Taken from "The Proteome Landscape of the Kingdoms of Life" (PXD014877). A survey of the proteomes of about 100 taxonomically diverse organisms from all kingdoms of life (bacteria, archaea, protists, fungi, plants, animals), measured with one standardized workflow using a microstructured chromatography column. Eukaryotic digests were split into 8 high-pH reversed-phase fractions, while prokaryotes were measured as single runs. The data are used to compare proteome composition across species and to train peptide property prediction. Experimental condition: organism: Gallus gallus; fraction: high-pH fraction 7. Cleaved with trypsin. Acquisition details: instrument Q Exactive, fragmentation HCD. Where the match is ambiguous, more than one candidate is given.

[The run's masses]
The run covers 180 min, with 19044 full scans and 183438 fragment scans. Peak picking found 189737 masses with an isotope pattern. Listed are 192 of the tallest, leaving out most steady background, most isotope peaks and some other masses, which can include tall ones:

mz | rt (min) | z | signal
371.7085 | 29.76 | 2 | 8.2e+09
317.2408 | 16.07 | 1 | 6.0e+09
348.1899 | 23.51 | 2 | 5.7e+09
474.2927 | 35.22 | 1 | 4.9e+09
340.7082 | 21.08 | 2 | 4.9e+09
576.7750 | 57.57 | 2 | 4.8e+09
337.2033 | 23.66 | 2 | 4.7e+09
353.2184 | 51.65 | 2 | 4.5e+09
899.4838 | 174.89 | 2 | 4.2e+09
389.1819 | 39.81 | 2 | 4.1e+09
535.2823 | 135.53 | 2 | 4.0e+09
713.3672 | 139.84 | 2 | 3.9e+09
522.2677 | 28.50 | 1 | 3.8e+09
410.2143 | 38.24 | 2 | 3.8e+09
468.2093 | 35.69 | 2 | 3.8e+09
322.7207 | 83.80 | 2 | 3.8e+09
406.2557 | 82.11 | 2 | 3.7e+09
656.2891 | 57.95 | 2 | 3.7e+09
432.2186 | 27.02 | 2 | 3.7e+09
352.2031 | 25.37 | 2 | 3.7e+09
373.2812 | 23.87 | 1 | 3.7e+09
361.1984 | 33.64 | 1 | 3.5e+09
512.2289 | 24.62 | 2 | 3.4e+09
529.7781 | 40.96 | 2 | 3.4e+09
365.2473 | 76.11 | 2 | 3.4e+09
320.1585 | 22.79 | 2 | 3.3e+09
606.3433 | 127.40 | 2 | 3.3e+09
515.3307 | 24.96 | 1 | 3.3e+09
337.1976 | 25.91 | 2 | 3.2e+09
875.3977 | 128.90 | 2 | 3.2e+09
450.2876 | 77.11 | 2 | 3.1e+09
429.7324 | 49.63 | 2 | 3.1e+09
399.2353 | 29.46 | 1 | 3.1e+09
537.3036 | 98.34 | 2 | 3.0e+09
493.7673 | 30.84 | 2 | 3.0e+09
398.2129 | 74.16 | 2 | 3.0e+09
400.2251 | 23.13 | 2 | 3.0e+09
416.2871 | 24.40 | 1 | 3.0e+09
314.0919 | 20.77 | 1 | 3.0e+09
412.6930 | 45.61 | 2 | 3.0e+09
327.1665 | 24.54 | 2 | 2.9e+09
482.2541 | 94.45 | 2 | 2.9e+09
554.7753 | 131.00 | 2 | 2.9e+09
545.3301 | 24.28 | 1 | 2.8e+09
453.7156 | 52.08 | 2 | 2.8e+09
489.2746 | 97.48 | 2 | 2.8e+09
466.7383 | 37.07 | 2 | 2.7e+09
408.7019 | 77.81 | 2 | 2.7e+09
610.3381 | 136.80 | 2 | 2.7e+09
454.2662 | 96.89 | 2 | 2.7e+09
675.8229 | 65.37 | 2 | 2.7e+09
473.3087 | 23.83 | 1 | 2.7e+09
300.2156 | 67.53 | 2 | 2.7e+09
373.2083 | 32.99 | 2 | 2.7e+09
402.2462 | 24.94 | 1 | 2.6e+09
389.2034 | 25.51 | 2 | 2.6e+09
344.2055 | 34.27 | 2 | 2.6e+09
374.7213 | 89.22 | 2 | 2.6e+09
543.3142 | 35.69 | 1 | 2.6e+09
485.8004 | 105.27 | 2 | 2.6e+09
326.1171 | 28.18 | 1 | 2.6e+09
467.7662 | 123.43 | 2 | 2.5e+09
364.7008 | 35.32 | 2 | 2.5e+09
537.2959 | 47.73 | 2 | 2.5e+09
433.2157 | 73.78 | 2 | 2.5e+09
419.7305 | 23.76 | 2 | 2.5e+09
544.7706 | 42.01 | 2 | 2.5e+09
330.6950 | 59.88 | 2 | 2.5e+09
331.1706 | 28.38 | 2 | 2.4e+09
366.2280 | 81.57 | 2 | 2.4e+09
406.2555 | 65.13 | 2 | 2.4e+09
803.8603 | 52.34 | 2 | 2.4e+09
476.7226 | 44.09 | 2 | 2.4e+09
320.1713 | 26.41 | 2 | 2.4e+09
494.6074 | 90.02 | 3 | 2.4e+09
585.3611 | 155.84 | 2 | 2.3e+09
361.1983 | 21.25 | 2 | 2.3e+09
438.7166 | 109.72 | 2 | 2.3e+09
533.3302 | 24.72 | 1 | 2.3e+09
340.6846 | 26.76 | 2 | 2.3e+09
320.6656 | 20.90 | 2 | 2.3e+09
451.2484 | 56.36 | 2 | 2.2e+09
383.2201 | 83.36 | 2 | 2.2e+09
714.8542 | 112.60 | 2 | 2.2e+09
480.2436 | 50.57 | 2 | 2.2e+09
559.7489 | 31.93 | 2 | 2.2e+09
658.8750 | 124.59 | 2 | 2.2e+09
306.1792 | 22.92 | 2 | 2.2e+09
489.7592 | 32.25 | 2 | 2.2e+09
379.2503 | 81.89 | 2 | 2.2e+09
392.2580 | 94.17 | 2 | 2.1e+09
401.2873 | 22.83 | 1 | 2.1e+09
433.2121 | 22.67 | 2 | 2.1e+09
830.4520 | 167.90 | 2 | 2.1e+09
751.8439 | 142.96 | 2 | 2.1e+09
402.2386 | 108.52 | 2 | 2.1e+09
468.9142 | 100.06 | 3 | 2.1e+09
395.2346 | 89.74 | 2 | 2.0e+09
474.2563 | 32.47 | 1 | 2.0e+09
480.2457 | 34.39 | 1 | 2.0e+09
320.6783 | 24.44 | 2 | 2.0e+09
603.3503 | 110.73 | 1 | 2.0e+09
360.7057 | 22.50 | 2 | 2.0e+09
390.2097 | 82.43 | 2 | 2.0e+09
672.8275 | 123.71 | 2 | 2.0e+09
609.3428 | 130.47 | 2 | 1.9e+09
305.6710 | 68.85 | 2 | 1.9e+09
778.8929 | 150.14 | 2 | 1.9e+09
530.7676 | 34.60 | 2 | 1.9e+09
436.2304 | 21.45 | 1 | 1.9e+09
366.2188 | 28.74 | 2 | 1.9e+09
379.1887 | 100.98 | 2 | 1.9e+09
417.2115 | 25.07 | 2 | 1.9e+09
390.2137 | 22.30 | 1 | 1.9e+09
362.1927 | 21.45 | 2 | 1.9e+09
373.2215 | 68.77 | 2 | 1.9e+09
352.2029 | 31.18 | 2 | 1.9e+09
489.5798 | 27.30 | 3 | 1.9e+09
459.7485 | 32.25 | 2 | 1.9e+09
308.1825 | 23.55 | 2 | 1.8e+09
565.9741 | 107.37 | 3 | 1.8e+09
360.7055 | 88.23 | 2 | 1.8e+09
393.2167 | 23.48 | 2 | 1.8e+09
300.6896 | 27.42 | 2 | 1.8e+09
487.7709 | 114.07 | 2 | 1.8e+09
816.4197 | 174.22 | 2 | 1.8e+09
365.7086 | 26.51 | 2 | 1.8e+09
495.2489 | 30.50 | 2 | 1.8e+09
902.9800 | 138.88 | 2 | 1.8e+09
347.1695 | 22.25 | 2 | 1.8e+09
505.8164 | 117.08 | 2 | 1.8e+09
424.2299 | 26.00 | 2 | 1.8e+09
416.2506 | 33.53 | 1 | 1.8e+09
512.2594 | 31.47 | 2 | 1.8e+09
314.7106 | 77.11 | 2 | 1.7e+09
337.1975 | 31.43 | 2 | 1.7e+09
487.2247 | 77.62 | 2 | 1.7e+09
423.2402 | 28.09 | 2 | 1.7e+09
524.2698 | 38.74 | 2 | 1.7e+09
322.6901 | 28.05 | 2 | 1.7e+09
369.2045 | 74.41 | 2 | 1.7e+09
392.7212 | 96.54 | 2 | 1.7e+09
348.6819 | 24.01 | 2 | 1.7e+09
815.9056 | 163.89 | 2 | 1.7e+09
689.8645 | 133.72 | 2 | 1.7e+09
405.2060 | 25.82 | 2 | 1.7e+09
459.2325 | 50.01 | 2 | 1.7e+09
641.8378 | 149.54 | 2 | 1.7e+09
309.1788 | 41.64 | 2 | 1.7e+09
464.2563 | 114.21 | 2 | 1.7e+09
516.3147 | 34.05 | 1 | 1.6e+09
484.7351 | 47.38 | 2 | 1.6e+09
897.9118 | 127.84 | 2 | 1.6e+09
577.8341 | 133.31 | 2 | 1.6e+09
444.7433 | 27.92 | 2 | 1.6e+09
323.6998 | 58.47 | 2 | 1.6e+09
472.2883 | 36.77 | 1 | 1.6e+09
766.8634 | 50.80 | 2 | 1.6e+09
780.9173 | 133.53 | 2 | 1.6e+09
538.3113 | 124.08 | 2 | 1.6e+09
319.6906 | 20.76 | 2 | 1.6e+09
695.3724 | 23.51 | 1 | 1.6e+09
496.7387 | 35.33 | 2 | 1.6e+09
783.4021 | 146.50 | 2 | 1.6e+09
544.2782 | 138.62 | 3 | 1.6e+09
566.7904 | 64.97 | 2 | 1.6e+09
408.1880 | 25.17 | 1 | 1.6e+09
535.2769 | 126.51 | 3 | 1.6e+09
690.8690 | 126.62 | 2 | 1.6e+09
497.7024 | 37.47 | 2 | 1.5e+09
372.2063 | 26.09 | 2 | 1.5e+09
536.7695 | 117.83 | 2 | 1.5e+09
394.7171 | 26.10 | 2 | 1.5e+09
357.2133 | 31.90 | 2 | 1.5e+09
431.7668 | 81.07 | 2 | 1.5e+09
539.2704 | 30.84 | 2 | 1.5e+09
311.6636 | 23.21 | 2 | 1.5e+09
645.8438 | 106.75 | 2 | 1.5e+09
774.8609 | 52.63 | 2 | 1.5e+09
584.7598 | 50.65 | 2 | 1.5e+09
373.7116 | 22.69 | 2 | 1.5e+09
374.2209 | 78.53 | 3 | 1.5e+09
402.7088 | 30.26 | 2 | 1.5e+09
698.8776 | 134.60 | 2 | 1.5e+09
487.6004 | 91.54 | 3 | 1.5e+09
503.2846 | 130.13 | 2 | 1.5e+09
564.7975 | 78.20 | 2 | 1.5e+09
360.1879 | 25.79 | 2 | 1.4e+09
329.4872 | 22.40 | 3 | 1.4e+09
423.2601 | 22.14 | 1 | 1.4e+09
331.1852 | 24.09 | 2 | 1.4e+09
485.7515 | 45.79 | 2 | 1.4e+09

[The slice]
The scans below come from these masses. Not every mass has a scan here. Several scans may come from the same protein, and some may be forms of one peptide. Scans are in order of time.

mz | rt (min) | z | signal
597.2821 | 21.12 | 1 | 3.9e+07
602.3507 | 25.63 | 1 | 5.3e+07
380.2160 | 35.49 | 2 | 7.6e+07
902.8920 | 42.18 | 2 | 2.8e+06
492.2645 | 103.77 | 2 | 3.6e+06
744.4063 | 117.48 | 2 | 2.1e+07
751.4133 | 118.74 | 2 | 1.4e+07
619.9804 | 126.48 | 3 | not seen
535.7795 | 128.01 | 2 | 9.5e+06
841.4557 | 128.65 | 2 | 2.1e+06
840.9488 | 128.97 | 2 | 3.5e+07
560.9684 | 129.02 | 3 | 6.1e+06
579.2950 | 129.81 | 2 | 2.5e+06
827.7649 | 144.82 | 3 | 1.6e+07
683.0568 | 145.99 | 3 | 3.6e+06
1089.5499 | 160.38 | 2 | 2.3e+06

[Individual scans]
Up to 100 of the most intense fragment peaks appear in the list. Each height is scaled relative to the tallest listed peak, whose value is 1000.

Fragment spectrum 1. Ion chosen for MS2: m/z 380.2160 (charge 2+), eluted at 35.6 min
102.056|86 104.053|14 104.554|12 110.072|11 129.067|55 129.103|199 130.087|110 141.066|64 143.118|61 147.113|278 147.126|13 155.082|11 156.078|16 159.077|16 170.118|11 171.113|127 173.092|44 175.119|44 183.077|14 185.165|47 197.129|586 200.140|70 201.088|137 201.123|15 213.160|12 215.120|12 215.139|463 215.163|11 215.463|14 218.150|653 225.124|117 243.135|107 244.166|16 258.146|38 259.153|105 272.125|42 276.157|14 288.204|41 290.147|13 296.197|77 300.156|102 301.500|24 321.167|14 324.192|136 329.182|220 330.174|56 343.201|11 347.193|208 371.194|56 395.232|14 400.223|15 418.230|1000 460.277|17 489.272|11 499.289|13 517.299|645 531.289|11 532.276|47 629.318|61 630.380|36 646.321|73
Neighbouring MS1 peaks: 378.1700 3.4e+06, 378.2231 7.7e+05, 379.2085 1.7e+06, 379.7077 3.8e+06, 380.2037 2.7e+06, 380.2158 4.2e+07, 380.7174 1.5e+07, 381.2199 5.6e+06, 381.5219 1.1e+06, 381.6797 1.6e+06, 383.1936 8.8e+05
Candidate sequences: none found

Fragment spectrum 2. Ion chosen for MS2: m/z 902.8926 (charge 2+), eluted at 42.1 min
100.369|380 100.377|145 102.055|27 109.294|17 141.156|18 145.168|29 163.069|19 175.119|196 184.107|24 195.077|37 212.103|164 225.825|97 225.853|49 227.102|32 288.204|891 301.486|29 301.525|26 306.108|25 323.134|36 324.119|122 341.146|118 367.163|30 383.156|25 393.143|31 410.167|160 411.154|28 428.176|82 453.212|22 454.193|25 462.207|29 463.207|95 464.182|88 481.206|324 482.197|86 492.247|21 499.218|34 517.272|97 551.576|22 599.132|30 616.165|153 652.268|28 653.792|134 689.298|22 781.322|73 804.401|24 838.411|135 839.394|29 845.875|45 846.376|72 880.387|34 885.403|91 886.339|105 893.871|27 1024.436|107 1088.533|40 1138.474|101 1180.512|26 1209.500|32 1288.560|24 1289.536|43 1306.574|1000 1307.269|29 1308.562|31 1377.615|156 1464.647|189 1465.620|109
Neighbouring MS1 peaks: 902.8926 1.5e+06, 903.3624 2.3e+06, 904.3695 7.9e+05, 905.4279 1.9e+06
Candidate sequences:
1. NPESAPANGSVEC[+57.0215]STER: very high, 99%
Protein: Ubiquitin carboxyl-terminal hydrolase (USP1, F1NPR3)
Peak identities: imm(E) 102.06; y1 175.12; a2 184.11; b2-NH3 195.08; b2 212.10; internal PE 227.10; b3-H2O 323.13; b3-NH3 324.12; b3 341.15; b4-H2O 410.17; b4-NH3 411.15; b4 428.18; b5-H2O 481.21; b5-NH3 482.20; y4 492.25; b5 499.22; y5 652.27; y12 2+ 653.79; y13 2+ 689.30; y6 781.32; y16 2+ 845.88; y16 2+ M+1 846.38; y7 880.39; precursor-H2O 2+ 893.87; y9 1024.44; y10 1138.47; y11 1209.50; y12-H2O 1288.56; y12-NH3 1289.54; y12 1306.57; y13 1377.62; y14 1464.65

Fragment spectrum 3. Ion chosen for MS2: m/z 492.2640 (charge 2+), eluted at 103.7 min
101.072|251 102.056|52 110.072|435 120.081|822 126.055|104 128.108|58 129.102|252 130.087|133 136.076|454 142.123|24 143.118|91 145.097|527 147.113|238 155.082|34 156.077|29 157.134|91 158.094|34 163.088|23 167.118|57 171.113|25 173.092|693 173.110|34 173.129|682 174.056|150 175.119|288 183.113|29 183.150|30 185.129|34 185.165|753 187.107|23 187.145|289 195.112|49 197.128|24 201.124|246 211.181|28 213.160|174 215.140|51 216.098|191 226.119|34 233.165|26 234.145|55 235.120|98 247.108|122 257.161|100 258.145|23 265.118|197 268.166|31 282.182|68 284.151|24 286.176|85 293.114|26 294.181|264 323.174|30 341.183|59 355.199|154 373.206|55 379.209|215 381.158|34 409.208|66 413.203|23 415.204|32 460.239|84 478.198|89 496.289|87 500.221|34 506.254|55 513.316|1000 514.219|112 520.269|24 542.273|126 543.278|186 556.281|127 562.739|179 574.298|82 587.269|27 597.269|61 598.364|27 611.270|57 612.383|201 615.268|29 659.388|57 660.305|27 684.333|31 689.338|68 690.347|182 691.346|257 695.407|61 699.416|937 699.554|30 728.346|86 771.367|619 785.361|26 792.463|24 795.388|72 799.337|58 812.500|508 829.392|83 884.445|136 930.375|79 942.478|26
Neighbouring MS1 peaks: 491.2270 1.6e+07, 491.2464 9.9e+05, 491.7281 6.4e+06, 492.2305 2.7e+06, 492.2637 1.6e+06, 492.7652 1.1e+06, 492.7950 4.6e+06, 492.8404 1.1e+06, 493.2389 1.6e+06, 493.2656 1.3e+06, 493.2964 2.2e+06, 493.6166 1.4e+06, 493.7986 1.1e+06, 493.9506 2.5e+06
Candidate sequences:
1. VLSQFDFK: very high, 99%
Protein: Ubiquitin associated protein 2 (UBAP2, A0A8V0YHU8)
Peak identities: imm(Q) 101.07; imm(F) 120.08; y1-H2O 129.10; y1-NH3 130.09; y1 147.11; a2 185.17; b2 213.16; b3-H2O 282.18; y2 294.18; y3 409.21; y4 556.28; y5 684.33; b6 690.35; y6 771.37; y7 884.45

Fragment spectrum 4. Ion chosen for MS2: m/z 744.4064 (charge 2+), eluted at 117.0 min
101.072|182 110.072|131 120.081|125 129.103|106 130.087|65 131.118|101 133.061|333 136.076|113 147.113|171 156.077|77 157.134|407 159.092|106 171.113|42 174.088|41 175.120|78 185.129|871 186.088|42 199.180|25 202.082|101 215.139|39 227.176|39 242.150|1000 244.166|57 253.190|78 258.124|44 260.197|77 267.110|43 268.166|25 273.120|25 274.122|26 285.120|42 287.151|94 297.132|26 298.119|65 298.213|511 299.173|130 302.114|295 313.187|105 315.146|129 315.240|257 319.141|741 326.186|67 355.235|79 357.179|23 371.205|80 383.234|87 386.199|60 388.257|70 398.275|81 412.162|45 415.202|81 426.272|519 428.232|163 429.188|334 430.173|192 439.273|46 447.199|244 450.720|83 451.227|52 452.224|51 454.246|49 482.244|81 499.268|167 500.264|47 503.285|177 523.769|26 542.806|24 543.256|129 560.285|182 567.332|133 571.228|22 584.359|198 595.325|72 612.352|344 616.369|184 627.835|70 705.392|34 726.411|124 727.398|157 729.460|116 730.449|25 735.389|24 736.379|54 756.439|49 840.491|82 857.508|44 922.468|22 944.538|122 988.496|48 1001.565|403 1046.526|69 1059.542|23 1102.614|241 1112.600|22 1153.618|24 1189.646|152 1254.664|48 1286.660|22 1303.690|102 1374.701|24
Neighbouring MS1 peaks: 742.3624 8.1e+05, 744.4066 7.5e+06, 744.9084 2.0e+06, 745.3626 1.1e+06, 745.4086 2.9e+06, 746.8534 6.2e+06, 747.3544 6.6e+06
Candidate sequences:
1. LANSTGSQILDQLK: very high, 99%
Protein: Ubiquitin associated protein 2 (UBAP2, A0A8V0YHU8)
Peak identities: imm(Q) 101.07; y1-H2O 129.10; y1-NH3 130.09; y1 147.11; a2 157.13; b2 185.13; y2 260.20; internal ANS 273.12; b3 299.17; internal QIL 355.24; internal LDQ 357.18; b4 386.20; y3 388.26; y4 503.29; y10-H2O 2+ 542.81; y11 2+ 595.33; y5 616.37; y6 729.46; y7-NH3 840.49; y7 857.51; y8 944.54; y9 1001.57; y10 1102.61; y11 1189.65; y12-NH3 1286.66; y12 1303.69

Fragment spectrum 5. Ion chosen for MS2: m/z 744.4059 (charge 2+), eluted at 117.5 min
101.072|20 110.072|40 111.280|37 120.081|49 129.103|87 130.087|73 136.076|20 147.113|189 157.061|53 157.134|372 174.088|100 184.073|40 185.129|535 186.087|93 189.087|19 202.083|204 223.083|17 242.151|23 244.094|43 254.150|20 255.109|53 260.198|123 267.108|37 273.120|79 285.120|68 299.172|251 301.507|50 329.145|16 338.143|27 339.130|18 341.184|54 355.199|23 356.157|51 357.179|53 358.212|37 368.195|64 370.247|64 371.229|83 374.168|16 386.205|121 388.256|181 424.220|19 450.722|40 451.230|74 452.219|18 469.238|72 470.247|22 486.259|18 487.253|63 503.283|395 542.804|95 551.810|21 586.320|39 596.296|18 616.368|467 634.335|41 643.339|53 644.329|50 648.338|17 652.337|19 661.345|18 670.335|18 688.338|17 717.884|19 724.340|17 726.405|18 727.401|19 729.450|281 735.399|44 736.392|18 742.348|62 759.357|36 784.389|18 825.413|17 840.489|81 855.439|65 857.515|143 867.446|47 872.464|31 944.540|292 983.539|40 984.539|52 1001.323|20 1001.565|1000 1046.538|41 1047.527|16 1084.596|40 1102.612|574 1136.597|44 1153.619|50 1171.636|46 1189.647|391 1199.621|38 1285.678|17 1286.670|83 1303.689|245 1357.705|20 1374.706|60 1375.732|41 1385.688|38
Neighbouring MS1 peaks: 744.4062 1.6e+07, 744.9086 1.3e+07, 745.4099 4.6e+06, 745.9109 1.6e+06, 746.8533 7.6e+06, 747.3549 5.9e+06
Same precursor as scan 4. Shared peaks include scan 4's y5, y6, y7, y8, y9, y10, y11 and y12.
Candidate sequences:
1. LANSTGSQILDQLK: very high, 99%
Protein: Ubiquitin associated protein 2 (UBAP2, A0A8V0YHU8)
Peak identities: imm(Q) 101.07; y1-H2O 129.10; y1-NH3 130.09; y1 147.11; a2 157.13; internal NS-CO 174.09; internal NS-H2O 184.07; b2 185.13; internal AN 186.09; internal ST 189.09; internal NS 202.08; internal QI 242.15; internal DQ 244.09; internal ANS-H2O 255.11; y2 260.20; internal ANS 273.12; b3 299.17; internal LDQ 357.18; a4 358.21; b4-H2O 368.20; y3-H2O 370.25; y3-NH3 371.23; internal ANST 374.17; b4 386.21; y3 388.26; b5-H2O 469.24; y4-NH3 486.26; b5 487.25; y4 503.28; y10-H2O 2+ 542.80; y10 2+ 551.81; y11-H2O 2+ 586.32; y5 616.37; y12-H2O 2+ 643.34; y6 729.45; precursor-H2O 2+ 735.40; b8 759.36; y7-NH3 840.49; y7 857.52; y8 944.54; y9-NH3 984.54; y9 1001.57; y10-H2O 1084.60; y10 1102.61; y11-H2O 1171.64; y11 1189.65; y12-H2O 1285.68; y12-NH3 1286.67; y12 1303.69; y13-NH3 1357.71

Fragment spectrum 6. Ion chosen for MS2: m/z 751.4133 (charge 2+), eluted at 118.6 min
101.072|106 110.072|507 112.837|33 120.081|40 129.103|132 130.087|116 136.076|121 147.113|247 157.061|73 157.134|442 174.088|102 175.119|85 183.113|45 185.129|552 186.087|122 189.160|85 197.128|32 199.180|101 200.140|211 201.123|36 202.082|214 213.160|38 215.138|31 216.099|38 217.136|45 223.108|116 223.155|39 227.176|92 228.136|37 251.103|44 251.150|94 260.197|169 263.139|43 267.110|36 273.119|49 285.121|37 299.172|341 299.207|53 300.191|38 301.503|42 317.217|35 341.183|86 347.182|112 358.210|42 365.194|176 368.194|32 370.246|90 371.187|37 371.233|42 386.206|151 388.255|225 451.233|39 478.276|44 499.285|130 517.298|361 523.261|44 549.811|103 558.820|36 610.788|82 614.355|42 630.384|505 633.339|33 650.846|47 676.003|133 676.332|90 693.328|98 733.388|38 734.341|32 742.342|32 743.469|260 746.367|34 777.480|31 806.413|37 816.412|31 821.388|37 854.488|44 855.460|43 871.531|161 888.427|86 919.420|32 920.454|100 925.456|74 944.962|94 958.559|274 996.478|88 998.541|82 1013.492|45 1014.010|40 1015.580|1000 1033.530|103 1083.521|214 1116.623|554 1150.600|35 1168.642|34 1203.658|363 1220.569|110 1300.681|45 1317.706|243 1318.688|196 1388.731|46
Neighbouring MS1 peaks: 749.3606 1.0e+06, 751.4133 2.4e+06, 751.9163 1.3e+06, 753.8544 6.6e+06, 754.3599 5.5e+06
Candidate sequences:
1. LANSTGSQILEQLK: very high, 99%
Protein: a variant or close relative of Ubiquitin associated protein 2 (UBAP2, A0A8V0YHU8)
Peak identities: imm(Q) 101.07; y1-H2O 129.10; y1-NH3 130.09; y1 147.11; a2 157.13; internal NS-CO 174.09; b2 185.13; internal AN 186.09; internal IL-CO 199.18; internal NS 202.08; internal SQ 216.10; internal IL 227.18; y2 260.20; internal ANS 273.12; b3 299.17; a4 358.21; b4-H2O 368.19; y3-H2O 370.25; y3-NH3 371.23; b4 386.21; y3 388.26; y4-H2O 499.29; y4 517.30; y10-H2O 2+ 549.81; y10 2+ 558.82; y5 630.38; y12-NH3 2+ 650.85; b8-NH3 742.34; y6 743.47; y7 871.53; y8 958.56; y9 1015.58; y10 1116.62; y11 1203.66; y12-NH3 1300.68; y12 1317.71; y13 1388.73

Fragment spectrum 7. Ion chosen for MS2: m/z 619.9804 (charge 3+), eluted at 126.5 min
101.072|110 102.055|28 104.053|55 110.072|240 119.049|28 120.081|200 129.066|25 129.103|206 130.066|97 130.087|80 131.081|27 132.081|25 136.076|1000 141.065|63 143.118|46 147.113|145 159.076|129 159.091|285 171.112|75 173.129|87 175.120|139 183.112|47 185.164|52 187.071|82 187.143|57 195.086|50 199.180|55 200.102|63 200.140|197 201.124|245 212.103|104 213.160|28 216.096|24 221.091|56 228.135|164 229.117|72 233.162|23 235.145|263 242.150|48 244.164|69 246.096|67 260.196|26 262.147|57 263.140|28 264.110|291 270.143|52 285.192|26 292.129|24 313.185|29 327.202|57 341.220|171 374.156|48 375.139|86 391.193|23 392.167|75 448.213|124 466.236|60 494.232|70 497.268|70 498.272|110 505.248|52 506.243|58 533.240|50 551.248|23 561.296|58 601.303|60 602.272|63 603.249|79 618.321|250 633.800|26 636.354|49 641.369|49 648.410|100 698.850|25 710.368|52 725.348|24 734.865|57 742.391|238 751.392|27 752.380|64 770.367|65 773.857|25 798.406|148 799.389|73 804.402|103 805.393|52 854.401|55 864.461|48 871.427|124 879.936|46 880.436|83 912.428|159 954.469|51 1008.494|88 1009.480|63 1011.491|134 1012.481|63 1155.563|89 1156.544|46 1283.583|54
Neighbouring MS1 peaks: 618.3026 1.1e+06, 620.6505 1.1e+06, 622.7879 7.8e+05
Candidate sequences:
1. VYGAAIQFHEPFPPER: very high, 98%
Protein: UDENN domain-containing protein (LOC121108973, A0A8V0X7A5)
Peak identities: imm(Q) 101.07; imm(E) 102.06; imm(H) 110.07; imm(F) 120.08; imm(Y) 136.08; y1 175.12; internal GAA 200.10; a2 235.15; b2 263.14; internal YGA 292.13; y4 498.27; y10-NH3 2+ 633.80; y11 2+ 698.85; y6 742.39; y14 2+ 798.41; y7-NH3 854.40; y7 871.43; y15 2+ 879.94; y15 2+ M+1 880.44; y8 1008.49; y9 1155.56

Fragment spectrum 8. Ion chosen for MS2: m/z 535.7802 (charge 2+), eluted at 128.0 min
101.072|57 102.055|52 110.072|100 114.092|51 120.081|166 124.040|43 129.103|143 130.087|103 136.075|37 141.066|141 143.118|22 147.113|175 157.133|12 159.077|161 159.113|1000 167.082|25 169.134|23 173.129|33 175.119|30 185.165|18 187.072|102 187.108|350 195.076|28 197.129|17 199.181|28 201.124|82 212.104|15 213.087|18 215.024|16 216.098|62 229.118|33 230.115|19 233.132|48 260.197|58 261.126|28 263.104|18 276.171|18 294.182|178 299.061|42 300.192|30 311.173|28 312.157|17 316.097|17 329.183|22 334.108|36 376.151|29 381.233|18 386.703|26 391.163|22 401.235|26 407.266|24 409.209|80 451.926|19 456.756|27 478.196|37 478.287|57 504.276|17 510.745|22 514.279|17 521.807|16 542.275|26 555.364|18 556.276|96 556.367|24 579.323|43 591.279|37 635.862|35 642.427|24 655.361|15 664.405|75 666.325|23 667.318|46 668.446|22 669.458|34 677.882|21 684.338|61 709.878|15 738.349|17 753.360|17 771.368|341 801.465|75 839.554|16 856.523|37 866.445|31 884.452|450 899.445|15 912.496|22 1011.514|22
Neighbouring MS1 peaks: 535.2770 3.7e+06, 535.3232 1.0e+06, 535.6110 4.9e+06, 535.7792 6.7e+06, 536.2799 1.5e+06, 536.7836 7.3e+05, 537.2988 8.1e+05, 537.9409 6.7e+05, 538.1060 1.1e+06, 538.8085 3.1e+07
Compared with scan 3, this peptide measures about 87.03 Da heavier. Shared peaks include that scan's y1, y2, y3, y4, y5, y6 and y7. Moved by the same mass: that scan's b2 to 300.19 (b3 here).
Candidate sequences:
1. SVLSQFDFK: very high, 99%
Protein: Ubiquitin associated protein 2 (UBAP2, A0A8V0YHU8)
Peak identities: imm(Q) 101.07; imm(F) 120.08; y1-H2O 129.10; y1-NH3 130.09; y1 147.11; a2 159.11; internal LS-CO 173.13; b2 187.11; internal LS 201.12; internal SQ 216.10; internal FD 263.10; y2-H2O 276.17; y2 294.18; b3 300.19; internal LSQ-H2O 311.17; internal LSQ 329.18; internal QFD 391.16; y3 409.21; internal SQFD 478.20; y4 556.28; y5-H2O 666.33; y5 684.34; y6-H2O 753.36; y6 771.37; y7-H2O 866.45; y7 884.45

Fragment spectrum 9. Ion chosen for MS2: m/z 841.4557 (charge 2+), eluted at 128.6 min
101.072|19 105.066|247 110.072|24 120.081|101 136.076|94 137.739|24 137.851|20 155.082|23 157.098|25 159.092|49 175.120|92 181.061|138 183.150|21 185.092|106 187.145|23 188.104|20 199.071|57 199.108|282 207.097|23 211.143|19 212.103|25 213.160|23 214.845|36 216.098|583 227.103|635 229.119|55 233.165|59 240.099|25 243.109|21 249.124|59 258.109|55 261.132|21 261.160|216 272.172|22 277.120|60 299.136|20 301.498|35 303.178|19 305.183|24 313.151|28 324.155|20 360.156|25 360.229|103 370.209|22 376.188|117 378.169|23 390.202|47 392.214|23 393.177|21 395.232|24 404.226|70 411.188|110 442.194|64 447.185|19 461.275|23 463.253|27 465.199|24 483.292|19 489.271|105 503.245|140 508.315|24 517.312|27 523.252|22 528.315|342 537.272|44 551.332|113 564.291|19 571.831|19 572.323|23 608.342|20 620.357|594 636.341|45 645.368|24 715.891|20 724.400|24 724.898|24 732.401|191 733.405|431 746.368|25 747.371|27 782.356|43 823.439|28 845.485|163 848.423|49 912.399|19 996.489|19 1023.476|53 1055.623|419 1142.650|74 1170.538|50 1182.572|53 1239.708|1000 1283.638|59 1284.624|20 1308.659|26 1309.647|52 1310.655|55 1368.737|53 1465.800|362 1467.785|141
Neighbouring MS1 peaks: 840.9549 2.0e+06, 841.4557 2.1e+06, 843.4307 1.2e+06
Candidate sequences:
1. SQPEPSPILSQLTQR at M+1: high, 90%
Protein: Ubiquitin associated protein 2 (UBAP2, A0A8V0YHU8)
Peak identities: imm(Q) 101.07; internal PS-CO 157.10; y1 175.12; internal PI-CO 183.15; internal PS 185.09; a2 188.10; b2-NH3 199.07; internal PE-CO 199.11; internal PI 211.14; b2 216.10; internal PE 227.10; y2 303.18; b3 313.15; internal PEP 324.16; internal PSPI 395.23; y3 404.23; internal PEPS 411.19; b4 442.19; internal PSPIL 508.32; y4 517.31; y9 2+ 528.32; y10 2+ 571.83; y11 2+ 620.36; y5 645.37; y13-H2O 2+ 724.40; y13-NH3 2+ 724.90; y6 732.40; y13 2+ 733.41; y7 845.49; y9 1055.62; y10 1142.65; y11 1239.71; y13 1465.80

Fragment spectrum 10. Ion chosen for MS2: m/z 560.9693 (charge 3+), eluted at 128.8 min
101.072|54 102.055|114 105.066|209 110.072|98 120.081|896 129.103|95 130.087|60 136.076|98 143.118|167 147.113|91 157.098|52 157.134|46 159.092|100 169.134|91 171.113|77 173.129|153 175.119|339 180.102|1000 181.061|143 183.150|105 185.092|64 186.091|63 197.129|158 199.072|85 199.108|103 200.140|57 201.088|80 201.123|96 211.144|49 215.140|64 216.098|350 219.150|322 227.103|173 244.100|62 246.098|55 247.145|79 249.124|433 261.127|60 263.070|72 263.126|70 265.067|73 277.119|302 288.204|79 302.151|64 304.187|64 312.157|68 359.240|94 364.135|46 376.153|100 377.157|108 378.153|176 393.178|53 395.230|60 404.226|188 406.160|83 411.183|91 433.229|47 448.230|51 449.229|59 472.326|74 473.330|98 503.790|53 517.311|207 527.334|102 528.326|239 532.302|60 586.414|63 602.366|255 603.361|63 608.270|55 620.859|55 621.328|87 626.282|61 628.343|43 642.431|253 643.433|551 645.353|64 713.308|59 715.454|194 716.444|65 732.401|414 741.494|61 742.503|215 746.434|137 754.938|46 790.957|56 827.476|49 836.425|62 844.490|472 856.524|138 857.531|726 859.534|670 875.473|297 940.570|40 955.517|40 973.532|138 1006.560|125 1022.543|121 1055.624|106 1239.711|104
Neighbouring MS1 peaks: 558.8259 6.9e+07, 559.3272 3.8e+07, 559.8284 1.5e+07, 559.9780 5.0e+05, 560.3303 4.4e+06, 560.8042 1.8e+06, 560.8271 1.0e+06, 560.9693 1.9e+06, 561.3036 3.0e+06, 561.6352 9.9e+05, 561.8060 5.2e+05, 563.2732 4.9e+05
Candidate sequences:
1. SQPEPSPILSQLTQR: high, 90%
Protein: Ubiquitin associated protein 2 (UBAP2, A0A8V0YHU8)
Peak identities: imm(Q) 101.07; imm(E) 102.06; y1 175.12; b2-NH3 199.07; b2 216.10; y3 404.23; y4 517.31; b6-H2O 608.27; b6 626.28; y5-NH3 628.34; y6 732.40; y7-H2O 827.48; b8 836.43; y8-H2O 940.57; y9 1055.62; y11 1239.71

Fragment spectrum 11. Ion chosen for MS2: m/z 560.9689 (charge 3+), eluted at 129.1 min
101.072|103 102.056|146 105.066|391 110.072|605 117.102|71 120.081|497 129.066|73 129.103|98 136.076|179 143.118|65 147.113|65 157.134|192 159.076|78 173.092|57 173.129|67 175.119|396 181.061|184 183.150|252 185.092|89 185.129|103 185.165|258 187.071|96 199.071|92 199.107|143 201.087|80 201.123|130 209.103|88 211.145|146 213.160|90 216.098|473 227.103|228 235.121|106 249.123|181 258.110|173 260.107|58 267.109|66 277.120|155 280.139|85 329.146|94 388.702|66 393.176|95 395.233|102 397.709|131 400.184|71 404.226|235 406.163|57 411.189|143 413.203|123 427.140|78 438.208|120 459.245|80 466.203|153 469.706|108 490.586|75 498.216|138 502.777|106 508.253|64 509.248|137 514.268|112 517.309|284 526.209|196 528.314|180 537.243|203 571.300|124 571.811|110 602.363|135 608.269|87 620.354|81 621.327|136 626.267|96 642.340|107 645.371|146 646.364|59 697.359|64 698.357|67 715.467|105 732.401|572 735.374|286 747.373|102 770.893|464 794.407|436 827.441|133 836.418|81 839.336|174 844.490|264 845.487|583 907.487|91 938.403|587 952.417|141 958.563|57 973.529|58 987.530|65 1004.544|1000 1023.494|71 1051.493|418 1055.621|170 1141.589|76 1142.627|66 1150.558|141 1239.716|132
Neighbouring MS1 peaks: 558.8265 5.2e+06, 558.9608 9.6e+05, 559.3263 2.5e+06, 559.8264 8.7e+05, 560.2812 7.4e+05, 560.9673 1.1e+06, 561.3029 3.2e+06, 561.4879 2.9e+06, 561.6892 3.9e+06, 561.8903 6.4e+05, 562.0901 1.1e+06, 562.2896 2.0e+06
The same precursor as scan 10 and at about the same time. Recurring here: scan 10's b2, b8, y1, y3, y4, y6, y9 and y11.
Candidate sequences:
1. SQPEPSPILSQLTQR: very high, 99%
Protein: Ubiquitin associated protein 2 (UBAP2, A0A8V0YHU8)
Peak identities: imm(Q) 101.07; imm(E) 102.06; y1 175.12; b2-NH3 199.07; b2 216.10; y3 404.23; internal PEPS 411.19; y4 517.31; y9 2+ 528.31; b6-H2O 608.27; y11 2+ 620.35; internal PEPSPI 621.33; y5 645.37; y6 732.40; b8 836.42; y7 845.49; y8 958.56; y9 1055.62; y11 1239.72

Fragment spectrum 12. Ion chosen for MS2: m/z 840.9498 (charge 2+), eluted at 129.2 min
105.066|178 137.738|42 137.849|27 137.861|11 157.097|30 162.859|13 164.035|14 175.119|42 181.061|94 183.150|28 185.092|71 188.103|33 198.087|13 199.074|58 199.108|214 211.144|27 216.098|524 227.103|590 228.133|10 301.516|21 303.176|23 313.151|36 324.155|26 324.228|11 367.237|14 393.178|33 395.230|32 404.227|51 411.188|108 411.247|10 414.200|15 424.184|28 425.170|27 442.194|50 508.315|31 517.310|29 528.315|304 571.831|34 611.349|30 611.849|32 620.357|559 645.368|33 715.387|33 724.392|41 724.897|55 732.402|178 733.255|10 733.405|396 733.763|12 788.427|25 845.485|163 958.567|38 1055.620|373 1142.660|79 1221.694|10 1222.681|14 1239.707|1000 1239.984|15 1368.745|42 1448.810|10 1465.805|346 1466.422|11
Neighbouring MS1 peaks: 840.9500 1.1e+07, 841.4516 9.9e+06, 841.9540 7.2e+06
The same neutral mass as scan 11, in a different charge state and at about the same time. Shared peaks include scan 11's y5, y6, y7, y8, y9, y9 2+, y11 and y11 2+.
Candidate sequences:
1. SQPEPSPILSQLTQR: very high, 99%
Protein: Ubiquitin associated protein 2 (UBAP2, A0A8V0YHU8)
Peak identities: internal PS-CO 157.10; y1 175.12; internal PI-CO 183.15; internal PS 185.09; a2 188.10; b2-H2O 198.09; b2-NH3 199.07; internal PE-CO 199.11; internal PI 211.14; b2 216.10; internal PE 227.10; y2 303.18; b3 313.15; internal PEP 324.16; internal PIL 324.23; internal PSPI 395.23; y3 404.23; internal PEPS 411.19; a4 414.20; b4-H2O 424.18; b4-NH3 425.17; b4 442.19; internal PSPIL 508.32; y4 517.31; y9 2+ 528.32; y10 2+ 571.83; y11-H2O 2+ 611.35; y11-NH3 2+ 611.85; y11 2+ 620.36; y5 645.37; y13-NH3 2+ 724.90; y6 732.40; y13 2+ 733.41; y14-H2O 2+ 788.43; y7 845.49; y8 958.57; y9 1055.62; y10 1142.66; y11-H2O 1221.69; y11-NH3 1222.68; y11 1239.71; y12 1368.75; y13 1465.81

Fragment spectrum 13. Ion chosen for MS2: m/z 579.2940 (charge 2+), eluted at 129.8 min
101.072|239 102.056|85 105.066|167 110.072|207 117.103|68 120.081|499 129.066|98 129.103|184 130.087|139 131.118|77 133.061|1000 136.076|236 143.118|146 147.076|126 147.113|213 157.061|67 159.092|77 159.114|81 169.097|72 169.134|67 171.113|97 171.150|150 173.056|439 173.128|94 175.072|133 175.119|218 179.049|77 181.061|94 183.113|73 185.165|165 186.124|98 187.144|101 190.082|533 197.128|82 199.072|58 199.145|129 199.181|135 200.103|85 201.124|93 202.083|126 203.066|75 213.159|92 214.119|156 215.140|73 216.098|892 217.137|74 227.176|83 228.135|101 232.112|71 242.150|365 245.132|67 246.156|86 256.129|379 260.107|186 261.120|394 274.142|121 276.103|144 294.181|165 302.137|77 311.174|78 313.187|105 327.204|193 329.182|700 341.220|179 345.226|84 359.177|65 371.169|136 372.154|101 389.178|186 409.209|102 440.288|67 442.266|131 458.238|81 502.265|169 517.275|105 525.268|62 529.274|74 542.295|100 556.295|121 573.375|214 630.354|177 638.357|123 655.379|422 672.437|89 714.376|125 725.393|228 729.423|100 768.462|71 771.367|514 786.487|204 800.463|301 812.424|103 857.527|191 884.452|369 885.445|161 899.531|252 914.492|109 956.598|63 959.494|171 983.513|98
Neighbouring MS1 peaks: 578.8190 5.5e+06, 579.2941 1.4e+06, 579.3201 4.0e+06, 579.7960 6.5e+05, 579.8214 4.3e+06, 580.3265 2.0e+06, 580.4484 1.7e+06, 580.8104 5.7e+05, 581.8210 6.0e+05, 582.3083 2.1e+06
Relative to scan 8, the neutral mass is about 87.03 Da heavier. Recurring here: scan 8's y1, y2, y3, y6 and y7. Shifted by that mass: scan 8's b2 to 274.14 (b3 here).
Candidate sequences:
1. SSVLSQFDFK: very high, 99%
Protein: Ubiquitin associated protein 2 (UBAP2, A0A8V0YHU8)
Peak identities: imm(Q) 101.07; imm(F) 120.08; y1-H2O 129.10; y1-NH3 130.09; a2 147.08; y1 147.11; b2-H2O 157.06; b2 175.07; b3-H2O 256.13; b3 274.14; y2 294.18; y3 409.21; y6 771.37; y7 884.45; y8 983.51

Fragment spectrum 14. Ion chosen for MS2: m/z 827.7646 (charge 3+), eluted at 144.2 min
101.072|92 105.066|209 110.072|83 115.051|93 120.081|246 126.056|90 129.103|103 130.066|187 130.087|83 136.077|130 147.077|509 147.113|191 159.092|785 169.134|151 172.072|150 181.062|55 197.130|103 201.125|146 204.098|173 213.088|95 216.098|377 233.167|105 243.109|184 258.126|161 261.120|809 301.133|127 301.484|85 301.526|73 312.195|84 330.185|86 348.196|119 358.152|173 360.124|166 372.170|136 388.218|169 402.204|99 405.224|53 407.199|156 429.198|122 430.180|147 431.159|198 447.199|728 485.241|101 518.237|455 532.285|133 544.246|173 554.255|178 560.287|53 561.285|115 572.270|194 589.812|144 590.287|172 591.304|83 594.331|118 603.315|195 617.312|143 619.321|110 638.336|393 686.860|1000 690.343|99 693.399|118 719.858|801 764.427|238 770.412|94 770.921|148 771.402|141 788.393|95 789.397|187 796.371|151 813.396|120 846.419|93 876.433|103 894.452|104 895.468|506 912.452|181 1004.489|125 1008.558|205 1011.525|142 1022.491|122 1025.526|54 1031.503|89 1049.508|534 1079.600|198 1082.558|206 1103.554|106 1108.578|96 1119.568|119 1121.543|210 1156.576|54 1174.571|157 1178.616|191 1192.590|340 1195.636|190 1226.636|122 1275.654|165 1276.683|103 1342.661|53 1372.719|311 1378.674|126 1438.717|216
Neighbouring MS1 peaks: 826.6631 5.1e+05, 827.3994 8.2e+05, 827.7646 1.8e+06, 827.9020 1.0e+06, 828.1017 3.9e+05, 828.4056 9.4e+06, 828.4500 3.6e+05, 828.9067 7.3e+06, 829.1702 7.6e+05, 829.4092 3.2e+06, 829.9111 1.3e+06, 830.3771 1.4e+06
Candidate sequences:
1. QQQQTQAVPVPPPGLESFSSQVK at M+1: moderate, 65%
Protein: Ubiquitin associated protein 2 (UBAP2, A0A8V0YHU8), if the peptide is right
Peak identities: a1 101.07; imm(F) 120.08; y1-H2O 129.10; y1-NH3 130.09; y1 147.11; y6 2+ 348.20; y11 2+ 589.81; y12 2+ 638.34; y13 2+ 686.86; b7-NH3 796.37; b7 813.40; b8-H2O 894.45; b8 912.45; b10 1108.58; y11 1178.62; y12 1275.65; y13 1372.72; b14-H2O 1438.72

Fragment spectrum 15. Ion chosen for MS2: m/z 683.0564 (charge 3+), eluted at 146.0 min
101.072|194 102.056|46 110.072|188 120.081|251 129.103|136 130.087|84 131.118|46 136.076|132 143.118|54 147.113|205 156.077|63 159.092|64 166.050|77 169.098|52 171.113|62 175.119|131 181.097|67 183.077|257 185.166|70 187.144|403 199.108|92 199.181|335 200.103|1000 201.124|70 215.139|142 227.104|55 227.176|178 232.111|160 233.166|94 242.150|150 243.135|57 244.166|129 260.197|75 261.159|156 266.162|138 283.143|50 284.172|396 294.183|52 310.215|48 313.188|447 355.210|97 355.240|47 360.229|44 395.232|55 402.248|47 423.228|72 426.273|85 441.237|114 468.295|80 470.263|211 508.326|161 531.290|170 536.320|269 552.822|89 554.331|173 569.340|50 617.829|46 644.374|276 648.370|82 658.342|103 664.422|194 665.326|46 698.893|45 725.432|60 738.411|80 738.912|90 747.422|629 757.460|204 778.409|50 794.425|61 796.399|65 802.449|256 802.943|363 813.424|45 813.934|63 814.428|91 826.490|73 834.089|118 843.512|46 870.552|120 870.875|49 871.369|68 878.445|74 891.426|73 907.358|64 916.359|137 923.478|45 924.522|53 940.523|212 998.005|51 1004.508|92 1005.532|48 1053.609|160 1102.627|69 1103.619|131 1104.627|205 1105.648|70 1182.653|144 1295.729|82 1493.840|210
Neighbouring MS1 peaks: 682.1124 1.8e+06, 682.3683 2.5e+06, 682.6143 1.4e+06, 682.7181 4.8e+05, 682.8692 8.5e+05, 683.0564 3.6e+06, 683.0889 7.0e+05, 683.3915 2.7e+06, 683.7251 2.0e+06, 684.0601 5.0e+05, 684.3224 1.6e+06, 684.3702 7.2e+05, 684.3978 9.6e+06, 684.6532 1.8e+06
Candidate sequences: unassigned

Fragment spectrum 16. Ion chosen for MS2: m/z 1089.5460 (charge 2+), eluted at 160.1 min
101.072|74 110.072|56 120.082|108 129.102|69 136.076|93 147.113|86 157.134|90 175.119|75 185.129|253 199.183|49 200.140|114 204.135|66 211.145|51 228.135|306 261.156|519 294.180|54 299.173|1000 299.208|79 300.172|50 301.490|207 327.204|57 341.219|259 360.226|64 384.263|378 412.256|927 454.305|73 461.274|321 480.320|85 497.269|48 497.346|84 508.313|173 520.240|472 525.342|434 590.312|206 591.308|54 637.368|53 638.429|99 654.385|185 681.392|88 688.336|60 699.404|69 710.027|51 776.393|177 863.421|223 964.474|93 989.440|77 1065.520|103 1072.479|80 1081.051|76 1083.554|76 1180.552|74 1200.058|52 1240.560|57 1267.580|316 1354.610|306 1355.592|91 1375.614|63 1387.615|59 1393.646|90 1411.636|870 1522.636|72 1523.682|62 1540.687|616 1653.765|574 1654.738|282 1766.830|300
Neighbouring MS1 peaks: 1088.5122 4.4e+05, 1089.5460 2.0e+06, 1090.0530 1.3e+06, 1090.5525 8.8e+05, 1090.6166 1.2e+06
Candidate sequences:
1. AINILLEGSSDTTSWETVGGK: very high, 99%
Protein: Ubiquitin associated protein 2 (UBAP2, A0A8V0YHU8)
Peak identities: y1-H2O 129.10; y1 147.11; a2 157.13; b2 185.13; internal IN-CO 200.14; y2 204.14; internal IN 228.14; y3 261.16; b3 299.17; internal INI 341.22; y4 360.23; a4 384.26; b4 412.26; internal INIL 454.31; y5 461.27; a5 497.35; b5-NH3 508.31; b5 525.34; y6 590.31; b6 638.43; y7 776.39; y8 863.42; y9 964.47; y10 1065.52; precursor-NH3 2+ 1081.05; y11 1180.55; y12 1267.58; y13 1354.61; y14 1411.64; y15 1540.69; y16 1653.77; y17 1766.83

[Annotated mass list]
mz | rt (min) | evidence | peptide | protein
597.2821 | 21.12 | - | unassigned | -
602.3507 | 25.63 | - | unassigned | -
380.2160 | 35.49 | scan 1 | unassigned | -
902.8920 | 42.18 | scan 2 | NPESAPANGSVEC[+57.0215]STER | USP1
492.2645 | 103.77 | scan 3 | VLSQFDFK | UBAP2
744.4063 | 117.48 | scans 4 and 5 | LANSTGSQILDQLK | UBAP2
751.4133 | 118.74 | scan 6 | LANSTGSQILEQLK | a variant or close relative of UBAP2
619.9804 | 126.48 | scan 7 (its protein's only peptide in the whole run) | VYGAAIQFHEPFPPER | UDENN domain-containing protein (A0A8V0X7A5) (rests on one peptide)
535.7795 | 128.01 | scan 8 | SVLSQFDFK | UBAP2
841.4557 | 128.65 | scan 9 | SQPEPSPILSQLTQR at M+1 | UBAP2
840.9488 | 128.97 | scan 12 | SQPEPSPILSQLTQR | UBAP2
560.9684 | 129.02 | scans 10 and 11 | SQPEPSPILSQLTQR | UBAP2
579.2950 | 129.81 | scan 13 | SSVLSQFDFK | UBAP2
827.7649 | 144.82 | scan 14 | QQQQTQAVPVPPPGLESFSSQVK at M+1 (uncertain) | UBAP2, if the peptide is right
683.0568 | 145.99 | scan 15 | unassigned | -
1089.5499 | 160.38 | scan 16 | AINILLEGSSDTTSWETVGGK | UBAP2

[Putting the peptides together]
- Scans 3, 4, 5, 6, 8, 9, 10, 11, 12, 13 and 16: 7 peptides of Ubiquitin associated protein 2 (UBAP2, A0A8V0YHU8) or of its close relatives. Scan 14 may belong here too.